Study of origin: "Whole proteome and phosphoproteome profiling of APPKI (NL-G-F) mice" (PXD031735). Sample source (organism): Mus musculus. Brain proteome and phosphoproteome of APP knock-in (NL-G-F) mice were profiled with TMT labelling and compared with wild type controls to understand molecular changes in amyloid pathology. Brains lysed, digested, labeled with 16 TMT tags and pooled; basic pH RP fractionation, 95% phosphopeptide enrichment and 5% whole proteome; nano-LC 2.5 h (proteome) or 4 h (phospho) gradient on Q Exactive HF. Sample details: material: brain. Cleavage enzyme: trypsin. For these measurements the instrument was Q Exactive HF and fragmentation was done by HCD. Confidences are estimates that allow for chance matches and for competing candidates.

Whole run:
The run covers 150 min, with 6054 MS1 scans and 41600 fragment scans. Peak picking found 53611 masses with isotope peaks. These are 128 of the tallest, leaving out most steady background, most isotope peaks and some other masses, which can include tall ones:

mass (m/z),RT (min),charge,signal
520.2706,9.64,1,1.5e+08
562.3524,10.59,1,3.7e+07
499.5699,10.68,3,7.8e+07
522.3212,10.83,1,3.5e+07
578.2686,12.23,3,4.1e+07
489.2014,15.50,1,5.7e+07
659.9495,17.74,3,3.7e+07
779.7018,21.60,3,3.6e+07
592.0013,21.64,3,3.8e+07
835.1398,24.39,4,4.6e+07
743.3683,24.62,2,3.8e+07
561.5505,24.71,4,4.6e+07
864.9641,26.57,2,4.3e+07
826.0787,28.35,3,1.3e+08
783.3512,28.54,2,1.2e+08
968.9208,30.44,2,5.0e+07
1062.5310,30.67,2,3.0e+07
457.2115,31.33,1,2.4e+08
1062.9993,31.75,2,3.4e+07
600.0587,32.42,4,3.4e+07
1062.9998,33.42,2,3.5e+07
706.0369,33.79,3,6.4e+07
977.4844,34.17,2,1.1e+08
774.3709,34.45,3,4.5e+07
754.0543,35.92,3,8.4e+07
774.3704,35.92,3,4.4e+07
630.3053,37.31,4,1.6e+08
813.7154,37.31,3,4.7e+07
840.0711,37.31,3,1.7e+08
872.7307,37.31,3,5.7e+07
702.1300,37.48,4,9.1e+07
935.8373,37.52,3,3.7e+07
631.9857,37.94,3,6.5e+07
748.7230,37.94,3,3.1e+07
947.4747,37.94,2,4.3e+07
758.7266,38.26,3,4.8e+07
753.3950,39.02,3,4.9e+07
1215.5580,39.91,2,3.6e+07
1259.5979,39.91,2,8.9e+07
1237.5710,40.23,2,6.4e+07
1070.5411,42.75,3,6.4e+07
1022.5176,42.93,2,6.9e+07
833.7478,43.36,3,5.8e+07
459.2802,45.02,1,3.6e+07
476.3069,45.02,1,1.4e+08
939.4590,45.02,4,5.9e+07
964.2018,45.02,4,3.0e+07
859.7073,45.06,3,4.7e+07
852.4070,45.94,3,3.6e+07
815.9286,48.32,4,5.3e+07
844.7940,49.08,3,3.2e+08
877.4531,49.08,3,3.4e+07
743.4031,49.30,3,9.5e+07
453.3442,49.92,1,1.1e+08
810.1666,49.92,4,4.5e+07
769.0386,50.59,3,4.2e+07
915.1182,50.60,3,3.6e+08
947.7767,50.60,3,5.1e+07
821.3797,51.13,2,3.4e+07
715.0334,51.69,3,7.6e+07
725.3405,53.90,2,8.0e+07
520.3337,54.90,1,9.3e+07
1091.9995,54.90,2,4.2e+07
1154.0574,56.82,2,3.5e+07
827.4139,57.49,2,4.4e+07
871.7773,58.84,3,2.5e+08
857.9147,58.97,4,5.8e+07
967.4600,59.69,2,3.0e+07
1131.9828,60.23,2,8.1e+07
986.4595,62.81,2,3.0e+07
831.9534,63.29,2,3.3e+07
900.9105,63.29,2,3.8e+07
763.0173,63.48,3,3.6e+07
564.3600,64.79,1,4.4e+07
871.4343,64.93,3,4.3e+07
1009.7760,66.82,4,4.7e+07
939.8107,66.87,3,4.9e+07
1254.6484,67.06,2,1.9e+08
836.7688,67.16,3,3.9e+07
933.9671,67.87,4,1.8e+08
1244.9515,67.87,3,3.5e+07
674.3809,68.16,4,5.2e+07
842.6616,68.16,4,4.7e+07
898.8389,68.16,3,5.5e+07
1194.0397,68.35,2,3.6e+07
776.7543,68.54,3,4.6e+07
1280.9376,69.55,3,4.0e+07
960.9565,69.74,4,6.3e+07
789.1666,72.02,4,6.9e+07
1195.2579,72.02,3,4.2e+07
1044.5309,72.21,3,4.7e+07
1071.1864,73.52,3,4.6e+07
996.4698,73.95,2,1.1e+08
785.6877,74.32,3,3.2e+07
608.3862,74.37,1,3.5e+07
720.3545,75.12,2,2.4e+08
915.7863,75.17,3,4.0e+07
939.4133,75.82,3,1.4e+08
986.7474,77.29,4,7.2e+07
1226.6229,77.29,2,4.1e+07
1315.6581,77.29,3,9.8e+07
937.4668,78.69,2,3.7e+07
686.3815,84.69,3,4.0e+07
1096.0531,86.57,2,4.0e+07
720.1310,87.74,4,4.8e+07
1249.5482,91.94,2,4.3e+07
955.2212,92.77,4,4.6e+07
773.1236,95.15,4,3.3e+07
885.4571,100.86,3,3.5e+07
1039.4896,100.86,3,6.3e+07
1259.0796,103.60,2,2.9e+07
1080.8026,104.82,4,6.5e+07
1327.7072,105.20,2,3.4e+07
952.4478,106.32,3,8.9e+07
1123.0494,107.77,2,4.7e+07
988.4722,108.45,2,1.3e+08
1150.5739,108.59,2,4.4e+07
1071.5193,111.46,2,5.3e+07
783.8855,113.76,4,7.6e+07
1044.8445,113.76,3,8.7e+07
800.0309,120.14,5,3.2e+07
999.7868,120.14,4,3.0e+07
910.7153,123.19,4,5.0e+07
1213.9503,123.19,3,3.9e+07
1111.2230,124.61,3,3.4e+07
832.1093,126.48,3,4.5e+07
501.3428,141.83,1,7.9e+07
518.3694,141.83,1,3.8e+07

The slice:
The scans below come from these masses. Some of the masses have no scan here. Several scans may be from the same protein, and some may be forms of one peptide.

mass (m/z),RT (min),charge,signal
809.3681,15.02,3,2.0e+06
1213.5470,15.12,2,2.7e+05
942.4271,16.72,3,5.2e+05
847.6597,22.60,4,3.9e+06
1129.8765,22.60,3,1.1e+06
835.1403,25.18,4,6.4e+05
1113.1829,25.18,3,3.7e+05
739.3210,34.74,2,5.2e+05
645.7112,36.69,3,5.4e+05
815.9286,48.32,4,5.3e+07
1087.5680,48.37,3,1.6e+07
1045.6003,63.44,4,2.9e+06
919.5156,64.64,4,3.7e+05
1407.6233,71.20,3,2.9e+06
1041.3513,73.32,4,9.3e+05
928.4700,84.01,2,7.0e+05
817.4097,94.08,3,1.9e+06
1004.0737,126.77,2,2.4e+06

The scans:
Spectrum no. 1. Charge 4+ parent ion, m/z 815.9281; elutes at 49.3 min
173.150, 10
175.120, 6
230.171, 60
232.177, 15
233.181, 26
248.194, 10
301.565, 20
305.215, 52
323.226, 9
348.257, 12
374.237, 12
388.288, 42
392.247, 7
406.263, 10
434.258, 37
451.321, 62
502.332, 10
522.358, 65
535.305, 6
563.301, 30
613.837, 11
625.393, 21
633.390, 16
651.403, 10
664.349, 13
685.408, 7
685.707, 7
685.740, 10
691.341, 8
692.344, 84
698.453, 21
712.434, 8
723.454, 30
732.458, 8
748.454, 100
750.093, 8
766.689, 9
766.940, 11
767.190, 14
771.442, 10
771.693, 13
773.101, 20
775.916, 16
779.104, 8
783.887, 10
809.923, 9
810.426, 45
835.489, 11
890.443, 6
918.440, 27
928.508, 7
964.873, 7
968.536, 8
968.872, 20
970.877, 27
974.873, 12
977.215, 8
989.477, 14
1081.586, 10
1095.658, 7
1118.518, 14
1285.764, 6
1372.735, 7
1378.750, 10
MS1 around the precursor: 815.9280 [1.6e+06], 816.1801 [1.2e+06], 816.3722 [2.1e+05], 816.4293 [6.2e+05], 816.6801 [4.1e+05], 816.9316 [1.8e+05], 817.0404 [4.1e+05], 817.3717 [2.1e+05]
Fragment ions: 451.32 = y1 | 522.36 = y2 | 651.40 = y3 | 748.45 = y4 | 434.26 = b1 | 563.30 = b2 | 692.34 = b3 | 918.44 = b5 | 989.48 = b6 | 1118.52 = b7 | 775.92 = b8++ | 633.39 = y3-H2O | 625.39 = y6-H3PO4++ | 723.45 = y8-H3PO4++ | 810.43 = b9-H3PO4++ | 406.26 = a1 | 535.31 = a2 | 664.35 = a3 | 890.44 = a5 | 305.22 = intact tag
Proposed peptide: (tmtpro)-EEEPEAEK(tmtpro)S(ph)PVK(tmtpro)S(ph)PEAK(tmtpro) 99%

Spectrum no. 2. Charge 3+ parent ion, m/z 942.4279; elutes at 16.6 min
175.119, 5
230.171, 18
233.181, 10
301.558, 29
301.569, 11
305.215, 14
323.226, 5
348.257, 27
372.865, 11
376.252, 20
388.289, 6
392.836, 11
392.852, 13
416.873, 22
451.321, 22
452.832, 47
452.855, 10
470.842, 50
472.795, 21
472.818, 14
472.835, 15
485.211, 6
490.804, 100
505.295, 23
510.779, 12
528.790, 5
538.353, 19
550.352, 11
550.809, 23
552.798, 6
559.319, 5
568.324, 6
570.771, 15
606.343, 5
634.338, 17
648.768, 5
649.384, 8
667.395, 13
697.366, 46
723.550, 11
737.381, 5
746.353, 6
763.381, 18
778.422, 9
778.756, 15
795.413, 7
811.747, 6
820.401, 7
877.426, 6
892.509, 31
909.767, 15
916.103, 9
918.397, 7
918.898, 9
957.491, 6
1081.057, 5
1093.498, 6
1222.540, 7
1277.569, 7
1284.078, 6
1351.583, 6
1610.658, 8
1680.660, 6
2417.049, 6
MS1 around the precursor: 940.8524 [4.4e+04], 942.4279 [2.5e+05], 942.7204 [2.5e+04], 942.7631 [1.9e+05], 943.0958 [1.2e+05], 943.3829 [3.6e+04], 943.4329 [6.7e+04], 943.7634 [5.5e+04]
Fragment ions: 451.32 = y1 | 538.35 = y2 | 667.40 = y3 | 892.51 = y5 | 376.25 = b1 | 505.30 = b2 | 634.34 = b3 | 763.38 = b4 | 820.40 = b5 | 877.43 = b6 | 1093.50 = b8 | 1222.54 = b9 | 1351.58 = b10 | 1610.66 = b13 | 649.38 = y3-H2O | 778.42 = y4-NH3 | 559.32 = y7-H3PO4++ | 918.40 = b15-H3PO4++ | 348.26 = a1 | 606.34 = a3 | 909.77 = prec-H3PO4+++ | 305.22 = intact tag | 918.90 = b15-H3PO4++ 13C
Proposed peptide: (tmtpro)-AEEEGGSEEEGSDRS(ph)PQESK(tmtpro) 95%

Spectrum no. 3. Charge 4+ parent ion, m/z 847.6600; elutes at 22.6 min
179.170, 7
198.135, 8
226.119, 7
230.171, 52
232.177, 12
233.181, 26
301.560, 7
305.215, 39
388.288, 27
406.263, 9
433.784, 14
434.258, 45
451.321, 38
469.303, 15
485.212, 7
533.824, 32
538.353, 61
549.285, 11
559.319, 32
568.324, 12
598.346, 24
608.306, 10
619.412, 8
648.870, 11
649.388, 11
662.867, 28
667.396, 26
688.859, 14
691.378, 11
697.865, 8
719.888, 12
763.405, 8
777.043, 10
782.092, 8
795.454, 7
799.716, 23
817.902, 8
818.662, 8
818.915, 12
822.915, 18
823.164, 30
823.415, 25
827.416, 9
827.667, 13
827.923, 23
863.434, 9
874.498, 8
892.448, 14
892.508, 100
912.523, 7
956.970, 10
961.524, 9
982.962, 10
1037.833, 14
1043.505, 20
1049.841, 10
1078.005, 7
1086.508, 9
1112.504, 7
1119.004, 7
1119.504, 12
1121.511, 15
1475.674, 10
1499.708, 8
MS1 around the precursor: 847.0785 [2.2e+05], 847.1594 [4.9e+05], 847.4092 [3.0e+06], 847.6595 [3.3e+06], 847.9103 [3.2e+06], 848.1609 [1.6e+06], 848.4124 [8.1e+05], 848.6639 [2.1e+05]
Fragment ions: 451.32 = y1 | 538.35 = y2 | 667.40 = y3 | 795.45 = y4 | 892.51 = y5 | 608.31 = y7++ | 434.26 = b1 | 433.78 = b2++ | 469.30 = b3++ | 533.82 = b4++ | 598.35 = b5++ | 662.87 = b6++ | 691.38 = b7++ | 719.89 = b8++ | 763.41 = b9++ | 827.92 = b10++ | 892.45 = b11++ | 956.97 = b12++ | 1086.51 = b15++ | 649.39 = y3-H2O | 874.50 = y5-H2O | 961.52 = y6-H3PO4 | 559.32 = y7-H3PO4++ | 688.86 = y10-H3PO4++ | 817.90 = y12-H3PO4++ | 982.96 = y16-H3PO4++ | 818.92 = b10-H2O++ | 1078.01 = b15-NH3++ | 406.26 = a1 | 822.92 = prec-H3PO4++++ | 226.12 = internal PQ | 305.22 = intact tag | 823.16 = prec-H3PO4++++ 13C | 823.42 = prec-H3PO4++++ 13C2
Proposed peptide: (tmtpro)-EK(tmtpro)AEEEGGSEEEGSDRS(ph)PQESK(tmtpro) via the M+1 peak 99%

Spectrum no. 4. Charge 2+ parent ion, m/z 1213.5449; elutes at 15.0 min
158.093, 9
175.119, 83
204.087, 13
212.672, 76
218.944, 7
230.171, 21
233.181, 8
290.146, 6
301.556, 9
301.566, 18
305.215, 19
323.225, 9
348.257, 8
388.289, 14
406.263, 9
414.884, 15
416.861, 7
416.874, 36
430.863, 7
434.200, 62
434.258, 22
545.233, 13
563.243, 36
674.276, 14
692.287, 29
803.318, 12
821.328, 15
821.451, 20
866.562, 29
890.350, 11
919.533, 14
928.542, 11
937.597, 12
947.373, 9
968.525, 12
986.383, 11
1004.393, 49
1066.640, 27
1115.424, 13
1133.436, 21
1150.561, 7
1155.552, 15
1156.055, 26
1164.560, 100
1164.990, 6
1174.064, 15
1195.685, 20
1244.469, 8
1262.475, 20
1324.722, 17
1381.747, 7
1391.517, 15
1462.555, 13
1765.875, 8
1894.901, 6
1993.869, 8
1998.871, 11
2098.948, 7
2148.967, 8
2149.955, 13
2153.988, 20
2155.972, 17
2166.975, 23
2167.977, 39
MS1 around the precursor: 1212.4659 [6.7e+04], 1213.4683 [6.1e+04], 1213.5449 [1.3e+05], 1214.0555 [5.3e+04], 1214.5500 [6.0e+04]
Fragment ions: 175.12 = y1 | 290.15 = y2 | 434.20 = y4 | 563.24 = y5 | 692.29 = y6 | 821.33 = y7 | 434.26 = b1 | 866.56 = b2 | 937.60 = b3 | 1066.64 = b4 | 1195.69 = b5 | 1324.72 = b6 | 1381.75 = b7 | 158.09 = y1-NH3 | 545.23 = y5-H2O | 674.28 = y6-H2O | 803.32 = y7-H2O | 890.35 = y8-H3PO4 | 947.37 = y9-H3PO4 | 1004.39 = y10-H3PO4 | 1133.44 = y11-H3PO4 | 1262.48 = y12-H3PO4 | 1391.52 = y13-H3PO4 | 1462.56 = y14-H3PO4 | 1765.88 = b11-H3PO4 | 2153.99 = b15-H3PO4 | 406.26 = a1 | 1164.56 = prec-H3PO4++ | 305.22 = intact tag
Proposed peptide: (tmtpro)-EK(tmtpro)AEEEGGS(ph)EEEGSDR 99%

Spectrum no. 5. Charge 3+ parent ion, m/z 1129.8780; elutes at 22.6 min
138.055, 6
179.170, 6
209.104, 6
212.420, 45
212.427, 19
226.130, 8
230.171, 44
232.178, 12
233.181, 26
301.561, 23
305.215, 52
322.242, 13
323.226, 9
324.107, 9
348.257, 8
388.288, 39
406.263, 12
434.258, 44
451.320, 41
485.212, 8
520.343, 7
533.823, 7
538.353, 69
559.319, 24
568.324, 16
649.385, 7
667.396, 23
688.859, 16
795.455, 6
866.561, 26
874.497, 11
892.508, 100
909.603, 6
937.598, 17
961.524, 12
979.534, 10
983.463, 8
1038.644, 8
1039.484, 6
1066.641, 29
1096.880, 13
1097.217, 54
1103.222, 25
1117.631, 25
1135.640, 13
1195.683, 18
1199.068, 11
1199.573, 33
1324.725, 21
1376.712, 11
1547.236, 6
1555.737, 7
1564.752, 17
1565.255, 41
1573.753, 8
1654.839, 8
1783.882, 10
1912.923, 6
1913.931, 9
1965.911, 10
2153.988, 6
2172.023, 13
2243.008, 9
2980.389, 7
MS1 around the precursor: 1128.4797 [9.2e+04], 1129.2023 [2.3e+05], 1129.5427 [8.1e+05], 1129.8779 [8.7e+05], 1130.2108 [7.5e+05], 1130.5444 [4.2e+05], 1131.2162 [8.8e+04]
Fragment ions: 451.32 = y1 | 538.35 = y2 | 667.40 = y3 | 795.46 = y4 | 892.51 = y5 | 434.26 = b1 | 866.56 = b2 | 937.60 = b3 | 1066.64 = b4 | 533.82 = b4++ | 1195.68 = b5 | 1324.73 = b6 | 1654.84 = b10 | 1783.88 = b11 | 1912.92 = b12 | 2172.02 = b15 | 520.34 = y2-H2O | 649.39 = y3-H2O | 874.50 = y5-H2O | 961.52 = y6-H3PO4 | 1117.63 = y7-H3PO4 | 559.32 = y7-H3PO4++ | 1376.71 = y10-H3PO4 | 688.86 = y10-H3PO4++ | 2153.99 = b15-H2O | 1199.07 = b17-H3PO4++ | 406.26 = a1 | 909.60 = a3 | 1038.64 = a4 | 1096.88 = prec-H3PO4+++ | 324.11 = internal RS(ph) | 305.22 = intact tag | 1097.22 = prec-H3PO4+++ 13C | 1199.57 = b17-H3PO4++ 13C | 1913.93 = b12 13C
Proposed peptide: (tmtpro)-EK(tmtpro)AEEEGGSEEEGSDRS(ph)PQESK(tmtpro) via the M+1 peak 90% / (tmtpro)-EK(tmtpro)AEEEGGSEEEGS(ph)DRSPQESK(tmtpro) via the M+1 peak 10%

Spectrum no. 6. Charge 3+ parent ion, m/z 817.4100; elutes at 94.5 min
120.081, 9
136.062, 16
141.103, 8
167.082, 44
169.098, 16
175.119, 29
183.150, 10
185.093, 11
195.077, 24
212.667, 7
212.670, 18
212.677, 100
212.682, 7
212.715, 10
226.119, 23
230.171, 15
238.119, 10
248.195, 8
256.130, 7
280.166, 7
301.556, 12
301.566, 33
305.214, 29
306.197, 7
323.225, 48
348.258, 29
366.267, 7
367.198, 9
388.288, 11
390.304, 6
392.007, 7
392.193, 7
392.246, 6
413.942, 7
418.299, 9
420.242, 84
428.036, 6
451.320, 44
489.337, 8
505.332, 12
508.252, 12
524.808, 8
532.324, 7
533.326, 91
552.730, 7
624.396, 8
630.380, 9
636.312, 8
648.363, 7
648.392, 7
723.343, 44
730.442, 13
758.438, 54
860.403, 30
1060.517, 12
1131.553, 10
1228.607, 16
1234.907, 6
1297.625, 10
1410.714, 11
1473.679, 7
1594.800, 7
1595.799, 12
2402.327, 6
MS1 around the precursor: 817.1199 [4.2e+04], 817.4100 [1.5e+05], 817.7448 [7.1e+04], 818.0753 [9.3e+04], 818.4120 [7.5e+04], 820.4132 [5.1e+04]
Fragment ions: 175.12 = y1 | 226.12 = y3++ | 508.25 = y4 | 636.31 = y5 | 723.34 = y6 | 860.40 = y7 | 1060.52 = y9 | 1131.55 = y10 | 1228.61 = y11 | 420.24 = b1 | 533.33 = b2 | 630.38 = b3 | 758.44 = b4 | 1297.63 = y12-H3PO4 | 1410.71 = y13-H3PO4 | 1594.80 = y15-H3PO4 | 392.25 = a1 | 505.33 = a2 | 730.44 = a4 | 141.10 = internal PA-CO | 167.08 = internal PS-H2O | 169.10 = internal PA | 185.09 = internal PS | 238.12 = internal PAS-H2O | 256.13 = internal PAS | 120.08 = F immonium | 305.21 = intact tag | 1595.80 = y15-H3PO4 13C
Proposed peptide: (tmtpro)-DLPQPSLS(ph)PASLHSQGFER 90% / (tmtpro)-DLPQPS(ph)LSPASLHSQGFER 5%

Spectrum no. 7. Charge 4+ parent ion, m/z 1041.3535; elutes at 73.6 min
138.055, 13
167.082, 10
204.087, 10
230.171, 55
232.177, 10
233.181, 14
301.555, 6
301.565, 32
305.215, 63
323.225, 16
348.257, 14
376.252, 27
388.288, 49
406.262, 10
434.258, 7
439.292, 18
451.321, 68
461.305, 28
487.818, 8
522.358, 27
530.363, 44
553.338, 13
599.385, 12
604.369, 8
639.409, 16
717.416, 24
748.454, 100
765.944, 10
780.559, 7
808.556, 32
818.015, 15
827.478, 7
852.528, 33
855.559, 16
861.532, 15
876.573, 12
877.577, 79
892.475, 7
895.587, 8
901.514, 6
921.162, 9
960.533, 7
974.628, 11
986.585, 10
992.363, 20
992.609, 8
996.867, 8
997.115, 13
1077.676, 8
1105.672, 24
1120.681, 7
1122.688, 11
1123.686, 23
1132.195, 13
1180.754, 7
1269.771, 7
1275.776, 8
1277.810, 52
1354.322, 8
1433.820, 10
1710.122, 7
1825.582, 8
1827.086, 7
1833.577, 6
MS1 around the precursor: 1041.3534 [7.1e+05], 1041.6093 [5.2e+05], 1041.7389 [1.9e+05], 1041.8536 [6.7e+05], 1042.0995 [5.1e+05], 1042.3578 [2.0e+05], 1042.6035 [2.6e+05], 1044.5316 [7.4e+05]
Fragment ions: 451.32 = y1 | 522.36 = y2 | 748.45 = y4 | 1180.75 = y5 | 1277.81 = y6 | 639.41 = y6++ | 1710.12 = y7 | 855.56 = y7++ | 1132.20 = y12++ | 376.25 = b1 | 808.56 = b2 | 1123.69 = y12-NH3++ | 877.58 = b3-H3PO4 | 439.29 = b3-H3PO4++ | 974.63 = b4-H3PO4 | 487.82 = b4-H3PO4++ | 1105.67 = b5-H3PO4 | 553.34 = b5-H3PO4++ | 818.02 = b7-H3PO4++ | 901.51 = b8-H3PO4++ | 348.26 = a1 | 780.56 = a2 | 530.36 = internal PK(tmtpro) | 986.59 = internal PVEEVK(tmtpro) | 305.22 = intact tag
Proposed peptide: (tmtpro)-AK(tmtpro)S(ph)PMPK(tmtpro)S(ph)PVEEVK(tmtpro)PK(tmtpro)PEAK(tmtpro) 99%

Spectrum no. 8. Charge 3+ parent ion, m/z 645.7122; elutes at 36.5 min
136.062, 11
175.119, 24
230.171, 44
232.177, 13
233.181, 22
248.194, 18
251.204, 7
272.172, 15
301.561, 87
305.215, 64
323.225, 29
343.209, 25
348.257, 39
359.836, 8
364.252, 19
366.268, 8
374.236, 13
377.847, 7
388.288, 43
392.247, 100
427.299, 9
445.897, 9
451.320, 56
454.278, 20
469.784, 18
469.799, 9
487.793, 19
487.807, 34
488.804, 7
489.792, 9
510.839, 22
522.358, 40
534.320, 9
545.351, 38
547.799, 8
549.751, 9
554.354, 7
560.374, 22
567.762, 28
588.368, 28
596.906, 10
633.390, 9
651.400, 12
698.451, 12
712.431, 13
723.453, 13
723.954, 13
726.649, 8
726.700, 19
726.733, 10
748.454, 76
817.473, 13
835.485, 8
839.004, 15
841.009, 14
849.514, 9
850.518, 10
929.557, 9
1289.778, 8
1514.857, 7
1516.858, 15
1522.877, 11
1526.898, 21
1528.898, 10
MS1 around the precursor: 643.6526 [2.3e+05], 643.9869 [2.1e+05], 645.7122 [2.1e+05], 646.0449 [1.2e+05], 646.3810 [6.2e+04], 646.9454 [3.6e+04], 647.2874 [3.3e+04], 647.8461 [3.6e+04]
Against scan 1, the neutral mass is about 1325.57 Da lighter. The peaks in common include scan 1's y1, y2, y3 and y4.
Fragment ions: 451.32 = y1 | 522.36 = y2 | 651.40 = y3 | 748.45 = y4 | 392.25 = b1 | 588.37 = b3 | 510.84 = b4++ | 633.39 = y3-H2O | 817.47 = y5-H3PO4 | 723.45 = y8-H3PO4++ | 545.35 = b5-H3PO4++ | 364.25 = a1 | 560.37 = a3 | 305.22 = intact tag | 723.95 = y8-H3PO4++ 13C
Proposed peptide: (tmtpro)-SPVK(tmtpro)S(ph)PEAK(tmtpro) 99%

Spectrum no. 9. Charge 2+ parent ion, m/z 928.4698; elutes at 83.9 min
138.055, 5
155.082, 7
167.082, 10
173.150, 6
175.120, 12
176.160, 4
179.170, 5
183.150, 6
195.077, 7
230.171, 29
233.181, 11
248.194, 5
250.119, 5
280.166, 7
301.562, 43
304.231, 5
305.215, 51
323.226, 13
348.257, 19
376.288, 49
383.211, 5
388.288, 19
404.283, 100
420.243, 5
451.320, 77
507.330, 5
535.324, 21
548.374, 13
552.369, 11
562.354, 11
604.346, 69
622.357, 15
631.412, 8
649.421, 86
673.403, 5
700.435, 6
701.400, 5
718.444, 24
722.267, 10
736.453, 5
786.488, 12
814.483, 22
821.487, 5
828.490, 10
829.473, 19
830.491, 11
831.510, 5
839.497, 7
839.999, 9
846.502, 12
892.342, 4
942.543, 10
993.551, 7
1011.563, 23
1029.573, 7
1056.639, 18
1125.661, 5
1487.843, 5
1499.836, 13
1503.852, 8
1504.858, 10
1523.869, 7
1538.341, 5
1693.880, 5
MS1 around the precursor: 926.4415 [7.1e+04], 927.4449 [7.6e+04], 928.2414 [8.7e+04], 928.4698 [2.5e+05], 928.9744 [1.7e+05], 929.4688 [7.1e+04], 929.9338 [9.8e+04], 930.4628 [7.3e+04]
Fragment ions: 451.32 = y1 | 552.37 = y2 | 649.42 = y3 | 404.28 = b1 | 535.32 = b2 | 631.41 = y3-H2O | 718.44 = y4-H3PO4 | 846.50 = y5-H3PO4 | 1056.64 = y7-H3PO4 | 604.35 = b3-H3PO4 | 701.40 = b4-H3PO4 | 814.48 = b5-H3PO4 | 942.54 = b6-H3PO4 | 376.29 = a1 | 507.33 = a2 | 305.22 = intact tag
Proposed peptide: (tmtpro)-VMS(ph)PLQS(ph)PTK(tmtpro) 65%

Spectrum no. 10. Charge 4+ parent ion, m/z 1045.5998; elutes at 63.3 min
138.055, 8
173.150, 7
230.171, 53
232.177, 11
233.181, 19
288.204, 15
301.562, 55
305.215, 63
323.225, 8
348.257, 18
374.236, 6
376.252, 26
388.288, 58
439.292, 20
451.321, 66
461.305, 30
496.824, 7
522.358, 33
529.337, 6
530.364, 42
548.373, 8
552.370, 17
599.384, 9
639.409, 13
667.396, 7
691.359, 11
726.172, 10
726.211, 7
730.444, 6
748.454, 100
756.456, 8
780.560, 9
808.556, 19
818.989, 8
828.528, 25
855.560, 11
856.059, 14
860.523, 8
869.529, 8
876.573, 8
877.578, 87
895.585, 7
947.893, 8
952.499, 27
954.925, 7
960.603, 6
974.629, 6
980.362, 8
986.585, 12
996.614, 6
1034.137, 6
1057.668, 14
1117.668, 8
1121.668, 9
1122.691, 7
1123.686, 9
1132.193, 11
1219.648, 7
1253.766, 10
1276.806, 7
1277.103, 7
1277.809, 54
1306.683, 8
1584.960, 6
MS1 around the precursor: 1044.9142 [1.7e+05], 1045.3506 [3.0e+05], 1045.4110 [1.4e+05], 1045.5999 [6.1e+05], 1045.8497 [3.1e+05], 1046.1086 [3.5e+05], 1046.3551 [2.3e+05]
Fragment ions: 451.32 = y1 | 522.36 = y2 | 748.45 = y4 | 1277.81 = y6 | 639.41 = y6++ | 855.56 = y7++ | 1034.14 = y10++ | 1132.19 = y12++ | 376.25 = b1 | 808.56 = b2 | 1219.65 = b5 | 730.44 = y4-H2O | 960.60 = y9-H2O++ | 1123.69 = y12-NH3++ | 877.58 = b3-H3PO4 | 439.29 = b3-H3PO4++ | 974.63 = b4-H3PO4 | 1121.67 = b5-H3PO4 | 348.26 = a1 | 780.56 = a2 | 530.36 = internal PK(tmtpro) | 756.46 = internal PK(tmtpro)PE | 986.59 = internal PVEEVK(tmtpro) | 305.22 = intact tag | 856.06 = y7++ 13C
Proposed peptide: (tmtpro)-AK(tmtpro)S(ph)PM(ox)PK(tmtpro)S(ph)PVEEVK(tmtpro)PK(tmtpro)PEAK(tmtpro) via the M+1 peak 99%

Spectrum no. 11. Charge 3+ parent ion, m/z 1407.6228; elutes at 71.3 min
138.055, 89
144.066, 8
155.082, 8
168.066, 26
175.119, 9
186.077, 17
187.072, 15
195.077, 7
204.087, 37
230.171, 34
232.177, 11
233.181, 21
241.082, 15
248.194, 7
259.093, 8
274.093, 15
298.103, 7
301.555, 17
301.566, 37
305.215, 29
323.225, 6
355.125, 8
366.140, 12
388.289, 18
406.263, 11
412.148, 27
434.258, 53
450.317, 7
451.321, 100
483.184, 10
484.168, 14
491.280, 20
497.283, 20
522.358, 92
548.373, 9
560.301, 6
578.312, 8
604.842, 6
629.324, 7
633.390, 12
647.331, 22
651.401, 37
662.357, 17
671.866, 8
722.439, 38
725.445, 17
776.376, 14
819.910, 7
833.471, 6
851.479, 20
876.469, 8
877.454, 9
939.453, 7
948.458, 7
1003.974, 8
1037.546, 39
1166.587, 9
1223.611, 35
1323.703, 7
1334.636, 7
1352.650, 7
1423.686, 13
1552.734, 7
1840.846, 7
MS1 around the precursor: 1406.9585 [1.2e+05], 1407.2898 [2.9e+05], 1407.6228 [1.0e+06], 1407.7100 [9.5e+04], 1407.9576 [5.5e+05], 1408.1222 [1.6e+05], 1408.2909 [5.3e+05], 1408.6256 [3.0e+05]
Fragment ions: 451.32 = y1 | 522.36 = y2 | 651.40 = y3 | 722.44 = y4 | 851.48 = y5 | 1037.55 = y7 | 1166.59 = y8 | 1223.61 = y9 | 1352.65 = y10 | 1423.69 = y11 | 1552.73 = y12 | 434.26 = b1 | 491.28 = b2 | 578.31 = b3 | 633.39 = y3-H2O | 833.47 = y5-H2O | 1334.64 = y10-H2O | 560.30 = b3-H2O | 647.33 = b4-H3PO4 | 776.38 = b5-H3PO4 | 604.84 = b6-H3PO4++ | 1323.70 = b7-H3PO4 | 662.36 = b7-H3PO4++ | 819.91 = b10-H3PO4++ | 948.46 = b12-H3PO4++ | 406.26 = a1 | 187.07 = internal EG | 241.08 = internal EE-H2O | 259.09 = internal EE | 305.22 = intact tag
Proposed peptide: (tmtpro)-EGSS(ph)EK(tmtpro)DEGEQEEEEGETEAEGEGEEAEAK(tmtpro) via the M+1 peak 95%

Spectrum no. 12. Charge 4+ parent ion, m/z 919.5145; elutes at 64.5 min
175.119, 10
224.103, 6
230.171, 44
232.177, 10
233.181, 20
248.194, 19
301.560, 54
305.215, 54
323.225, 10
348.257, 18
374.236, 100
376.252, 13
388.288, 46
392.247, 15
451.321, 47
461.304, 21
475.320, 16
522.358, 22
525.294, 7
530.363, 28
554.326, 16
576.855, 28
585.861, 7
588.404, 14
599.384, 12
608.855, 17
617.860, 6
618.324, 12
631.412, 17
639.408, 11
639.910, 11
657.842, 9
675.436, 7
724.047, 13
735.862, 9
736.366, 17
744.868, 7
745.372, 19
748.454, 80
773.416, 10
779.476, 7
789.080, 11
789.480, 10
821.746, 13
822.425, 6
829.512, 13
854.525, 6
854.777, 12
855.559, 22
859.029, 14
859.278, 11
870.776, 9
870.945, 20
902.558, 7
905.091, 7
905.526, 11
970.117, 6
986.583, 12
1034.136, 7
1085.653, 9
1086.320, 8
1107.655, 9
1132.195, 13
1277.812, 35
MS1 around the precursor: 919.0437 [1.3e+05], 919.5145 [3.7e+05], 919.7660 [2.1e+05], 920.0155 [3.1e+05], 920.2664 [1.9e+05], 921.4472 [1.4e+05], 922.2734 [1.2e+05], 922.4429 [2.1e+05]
Compared with scan 7, the neutral mass is about 487.36 Da lighter. The peaks in common include scan 7's y1, y2, y4, y6, y6++, y7++ and y12++.
Fragment ions: 451.32 = y1 | 522.36 = y2 | 748.45 = y4 | 1277.81 = y6 | 639.41 = y6++ | 855.56 = y7++ | 905.09 = y8++ | 1034.14 = y10++ | 1132.20 = y12++ | 618.32 = b3-H3PO4 | 657.84 = b6-H3PO4++ | 986.58 = internal PVEEVK(tmtpro) | 305.22 = intact tag | 639.91 = y6++ 13C
Proposed peptide: (tmtpro)-S(ph)PM(ox)PK(tmtpro)S(ph)PVEEVK(tmtpro)PK(tmtpro)PEAK(tmtpro) 99%

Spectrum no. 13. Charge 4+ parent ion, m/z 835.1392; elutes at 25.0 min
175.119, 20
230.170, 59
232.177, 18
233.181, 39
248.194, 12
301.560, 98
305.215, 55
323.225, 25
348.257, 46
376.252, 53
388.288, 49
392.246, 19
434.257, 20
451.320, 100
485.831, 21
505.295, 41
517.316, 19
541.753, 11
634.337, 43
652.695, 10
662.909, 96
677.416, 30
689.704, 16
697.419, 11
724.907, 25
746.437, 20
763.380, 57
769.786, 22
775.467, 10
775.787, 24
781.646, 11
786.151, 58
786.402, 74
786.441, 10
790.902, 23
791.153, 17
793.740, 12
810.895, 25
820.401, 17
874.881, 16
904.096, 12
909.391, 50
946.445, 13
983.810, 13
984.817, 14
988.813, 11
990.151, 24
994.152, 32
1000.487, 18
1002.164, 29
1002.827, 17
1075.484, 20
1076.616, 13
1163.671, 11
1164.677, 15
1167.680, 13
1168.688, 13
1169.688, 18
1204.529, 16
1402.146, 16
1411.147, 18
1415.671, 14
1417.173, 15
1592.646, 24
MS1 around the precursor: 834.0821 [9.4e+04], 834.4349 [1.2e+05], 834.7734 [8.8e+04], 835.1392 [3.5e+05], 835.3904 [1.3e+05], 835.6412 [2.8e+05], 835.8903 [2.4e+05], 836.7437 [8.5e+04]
Relative to scan 2, this peptide measures about 512.27 Da heavier. Recurring here: that scan's b1, b2, b3, b4, b5 and y1.
Fragment ions: 451.32 = y1 | 485.83 = y3++ | 662.91 = y6++ | 376.25 = b1 | 505.30 = b2 | 634.34 = b3 | 763.38 = b4 | 820.40 = b5 | 697.42 = y7-H3PO4++ | 775.47 = y8-H3PO4++ | 946.45 = b7-H3PO4 | 1075.48 = b8-H3PO4 | 1204.53 = b9-H3PO4 | 1592.65 = b13-H3PO4 | 874.88 = b14-H3PO4++ | 348.26 = a1 | 305.22 = intact tag
Proposed peptide: (tmtpro)-AEEEGGS(ph)EEEGSDRS(ph)PQESK(tmtpro)K(tmtpro) 95%

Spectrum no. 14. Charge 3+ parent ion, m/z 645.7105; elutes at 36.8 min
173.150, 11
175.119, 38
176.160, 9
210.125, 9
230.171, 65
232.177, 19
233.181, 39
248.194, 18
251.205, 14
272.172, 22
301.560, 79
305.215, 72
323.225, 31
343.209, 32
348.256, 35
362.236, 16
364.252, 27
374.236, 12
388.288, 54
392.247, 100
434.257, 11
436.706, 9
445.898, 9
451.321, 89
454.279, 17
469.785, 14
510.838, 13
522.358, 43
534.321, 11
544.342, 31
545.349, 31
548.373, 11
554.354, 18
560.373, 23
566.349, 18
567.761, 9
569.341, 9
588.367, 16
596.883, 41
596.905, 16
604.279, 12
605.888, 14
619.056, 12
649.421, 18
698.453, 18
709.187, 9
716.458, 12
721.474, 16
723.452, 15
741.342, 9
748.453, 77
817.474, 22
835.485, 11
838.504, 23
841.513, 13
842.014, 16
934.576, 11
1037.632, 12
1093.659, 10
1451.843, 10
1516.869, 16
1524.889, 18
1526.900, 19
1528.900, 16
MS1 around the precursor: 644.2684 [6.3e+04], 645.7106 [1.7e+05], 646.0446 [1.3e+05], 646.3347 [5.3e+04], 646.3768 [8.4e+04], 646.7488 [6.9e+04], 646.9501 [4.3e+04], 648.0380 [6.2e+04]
The same precursor as scan 8 and at about the same time. The peaks in common include scan 8's b1, b3, b4++, y1, y2 and y4.
Fragment ions: 451.32 = y1 | 522.36 = y2 | 748.45 = y4 | 392.25 = b1 | 588.37 = b3 | 510.84 = b4++ | 817.47 = y5-H3PO4 | 723.45 = y8-H3PO4++ | 545.35 = b5-H3PO4++ | 364.25 = a1 | 560.37 = a3 | 305.22 = intact tag
Proposed peptide: (tmtpro)-SPVK(tmtpro)S(ph)PEAK(tmtpro) 99%

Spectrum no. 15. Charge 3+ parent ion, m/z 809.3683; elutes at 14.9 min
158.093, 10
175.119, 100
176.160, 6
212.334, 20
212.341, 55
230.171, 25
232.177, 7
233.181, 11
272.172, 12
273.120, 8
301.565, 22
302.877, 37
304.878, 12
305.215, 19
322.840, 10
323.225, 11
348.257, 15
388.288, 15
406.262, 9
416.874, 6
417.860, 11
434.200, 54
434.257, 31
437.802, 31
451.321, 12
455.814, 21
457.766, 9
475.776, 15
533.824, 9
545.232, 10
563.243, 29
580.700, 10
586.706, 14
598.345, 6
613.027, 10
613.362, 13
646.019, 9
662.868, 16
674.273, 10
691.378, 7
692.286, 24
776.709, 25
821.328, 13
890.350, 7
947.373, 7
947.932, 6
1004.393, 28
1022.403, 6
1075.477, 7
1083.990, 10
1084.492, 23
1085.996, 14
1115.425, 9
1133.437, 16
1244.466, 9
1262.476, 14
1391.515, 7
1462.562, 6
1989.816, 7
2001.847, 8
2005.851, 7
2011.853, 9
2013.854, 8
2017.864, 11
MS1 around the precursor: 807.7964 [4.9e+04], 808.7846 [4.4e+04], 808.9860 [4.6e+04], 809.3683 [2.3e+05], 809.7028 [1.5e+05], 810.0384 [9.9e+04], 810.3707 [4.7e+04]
The same neutral mass as scan 4, at another charge and at about the same time. The peaks in common include scan 4's b1, y1, y4, y5, y6 and y7.
Fragment ions: 175.12 = y1 | 434.20 = y4 | 563.24 = y5 | 692.29 = y6 | 821.33 = y7 | 434.26 = b1 | 533.82 = b4++ | 598.35 = b5++ | 662.87 = b6++ | 691.38 = b7++ | 158.09 = y1-NH3 | 273.12 = y2-NH3 | 545.23 = y5-H2O | 674.27 = y6-H2O | 890.35 = y8-H3PO4 | 947.37 = y9-H3PO4 | 1004.39 = y10-H3PO4 | 1133.44 = y11-H3PO4 | 1262.48 = y12-H3PO4 | 1391.52 = y13-H3PO4 | 1462.56 = y14-H3PO4 | 947.93 = y15-H3PO4++ | 406.26 = a1 | 776.71 = prec-H3PO4+++ | 305.22 = intact tag
Proposed peptide: (tmtpro)-EK(tmtpro)AEEEGGS(ph)EEEGSDR 99%

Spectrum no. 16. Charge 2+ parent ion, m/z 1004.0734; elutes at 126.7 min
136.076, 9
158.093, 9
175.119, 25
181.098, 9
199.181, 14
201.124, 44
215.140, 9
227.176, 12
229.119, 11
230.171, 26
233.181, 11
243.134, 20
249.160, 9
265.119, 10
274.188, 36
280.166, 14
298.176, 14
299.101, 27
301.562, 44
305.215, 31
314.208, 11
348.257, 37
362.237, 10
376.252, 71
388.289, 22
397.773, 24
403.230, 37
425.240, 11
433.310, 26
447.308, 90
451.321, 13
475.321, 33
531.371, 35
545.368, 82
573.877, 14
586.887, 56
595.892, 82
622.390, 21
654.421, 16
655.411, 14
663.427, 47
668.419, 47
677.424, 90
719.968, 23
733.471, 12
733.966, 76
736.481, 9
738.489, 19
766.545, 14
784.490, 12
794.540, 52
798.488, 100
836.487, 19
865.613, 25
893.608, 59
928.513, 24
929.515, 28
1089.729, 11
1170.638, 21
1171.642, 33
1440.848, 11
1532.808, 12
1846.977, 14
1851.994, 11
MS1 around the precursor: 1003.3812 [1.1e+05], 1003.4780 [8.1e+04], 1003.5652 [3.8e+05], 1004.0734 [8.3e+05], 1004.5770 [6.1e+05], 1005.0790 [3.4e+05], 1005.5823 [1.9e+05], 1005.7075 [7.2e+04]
Fragment ions: 299.10 = y2 | 362.24 = b1 | 794.54 = b2 | 893.61 = b3 | 1089.73 = b5 | 595.89 = b6++ | 677.42 = b7++ | 733.97 = b8++ | 798.49 = b9++ | 201.12 = y2-H3PO4 | 314.21 = y3-H3PO4 | 586.89 = b6-H2O++ | 668.42 = b7-H2O++ | 766.55 = a2 | 865.61 = a3 | 280.17 = internal PVT-H2O | 298.18 = internal PVT | 136.08 = Y immonium | 305.22 = intact tag
Proposed peptide: (tmtpro)-GK(tmtpro)VPVTYLELLS(ph) 99%

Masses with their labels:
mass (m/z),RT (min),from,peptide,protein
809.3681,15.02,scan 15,(tmtpro)-EK(tmtpro)AEEEGGS(ph)EEEGSDR,Nefm
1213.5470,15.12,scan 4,(tmtpro)-EK(tmtpro)AEEEGGS(ph)EEEGSDR,Nefm
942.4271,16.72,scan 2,(tmtpro)-AEEEGGSEEEGSDRS(ph)PQESK(tmtpro),Nefm
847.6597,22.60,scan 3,(tmtpro)-EK(tmtpro)AEEEGGSEEEGSDRS(ph)PQESK(tmtpro) via the M+1 peak,Nefm
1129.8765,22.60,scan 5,(tmtpro)-EK(tmtpro)AEEEGGSEEEGSDRS(ph)PQESK(tmtpro) via the M+1 peak (site uncertain),Nefm
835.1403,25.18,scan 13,(tmtpro)-AEEEGGS(ph)EEEGSDRS(ph)PQESK(tmtpro)K(tmtpro),Nefm
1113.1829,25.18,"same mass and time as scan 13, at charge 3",(tmtpro)-AEEEGGS(ph)EEEGSDRS(ph)PQESK(tmtpro)K(tmtpro),Nefm
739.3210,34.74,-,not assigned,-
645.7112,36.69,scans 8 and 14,(tmtpro)-SPVK(tmtpro)S(ph)PEAK(tmtpro),Nefm
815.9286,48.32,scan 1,(tmtpro)-EEEPEAEK(tmtpro)S(ph)PVK(tmtpro)S(ph)PEAK(tmtpro),Nefm
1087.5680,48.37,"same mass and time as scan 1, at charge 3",(tmtpro)-EEEPEAEK(tmtpro)S(ph)PVK(tmtpro)S(ph)PEAK(tmtpro),Nefm
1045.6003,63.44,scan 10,(tmtpro)-AK(tmtpro)S(ph)PM(ox)PK(tmtpro)S(ph)PVEEVK(tmtpro)PK(tmtpro)PEAK(tmtpro) via the M+1 peak,Nefm
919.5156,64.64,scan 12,(tmtpro)-S(ph)PM(ox)PK(tmtpro)S(ph)PVEEVK(tmtpro)PK(tmtpro)PEAK(tmtpro),Nefm
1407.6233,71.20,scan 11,(tmtpro)-EGSS(ph)EK(tmtpro)DEGEQEEEEGETEAEGEGEEAEAK(tmtpro) via the M+1 peak,Nefm
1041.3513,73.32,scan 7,(tmtpro)-AK(tmtpro)S(ph)PMPK(tmtpro)S(ph)PVEEVK(tmtpro)PK(tmtpro)PEAK(tmtpro),Nefm
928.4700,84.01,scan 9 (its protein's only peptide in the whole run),(tmtpro)-VMS(ph)PLQS(ph)PTK(tmtpro) (uncertain),"Plekha7, if the peptide is right (rests on one peptide)"
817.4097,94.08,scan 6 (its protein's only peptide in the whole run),(tmtpro)-DLPQPSLS(ph)PASLHSQGFER (site uncertain),Osbpl8 (rests on one peptide)
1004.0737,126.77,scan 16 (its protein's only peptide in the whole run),(tmtpro)-GK(tmtpro)VPVTYLELLS(ph),Sh3glb2 (rests on one peptide)

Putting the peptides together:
- Scans 1, 2, 3, 4, 5, 7, 8, 10, 11, 12, 13, 14 and 15: 9 peptides of Neurofilament medium polypeptide (Nefm, P08553). These scans cover residues 494-510, 548-577, 603-622 and 707-729 of its 848 residues.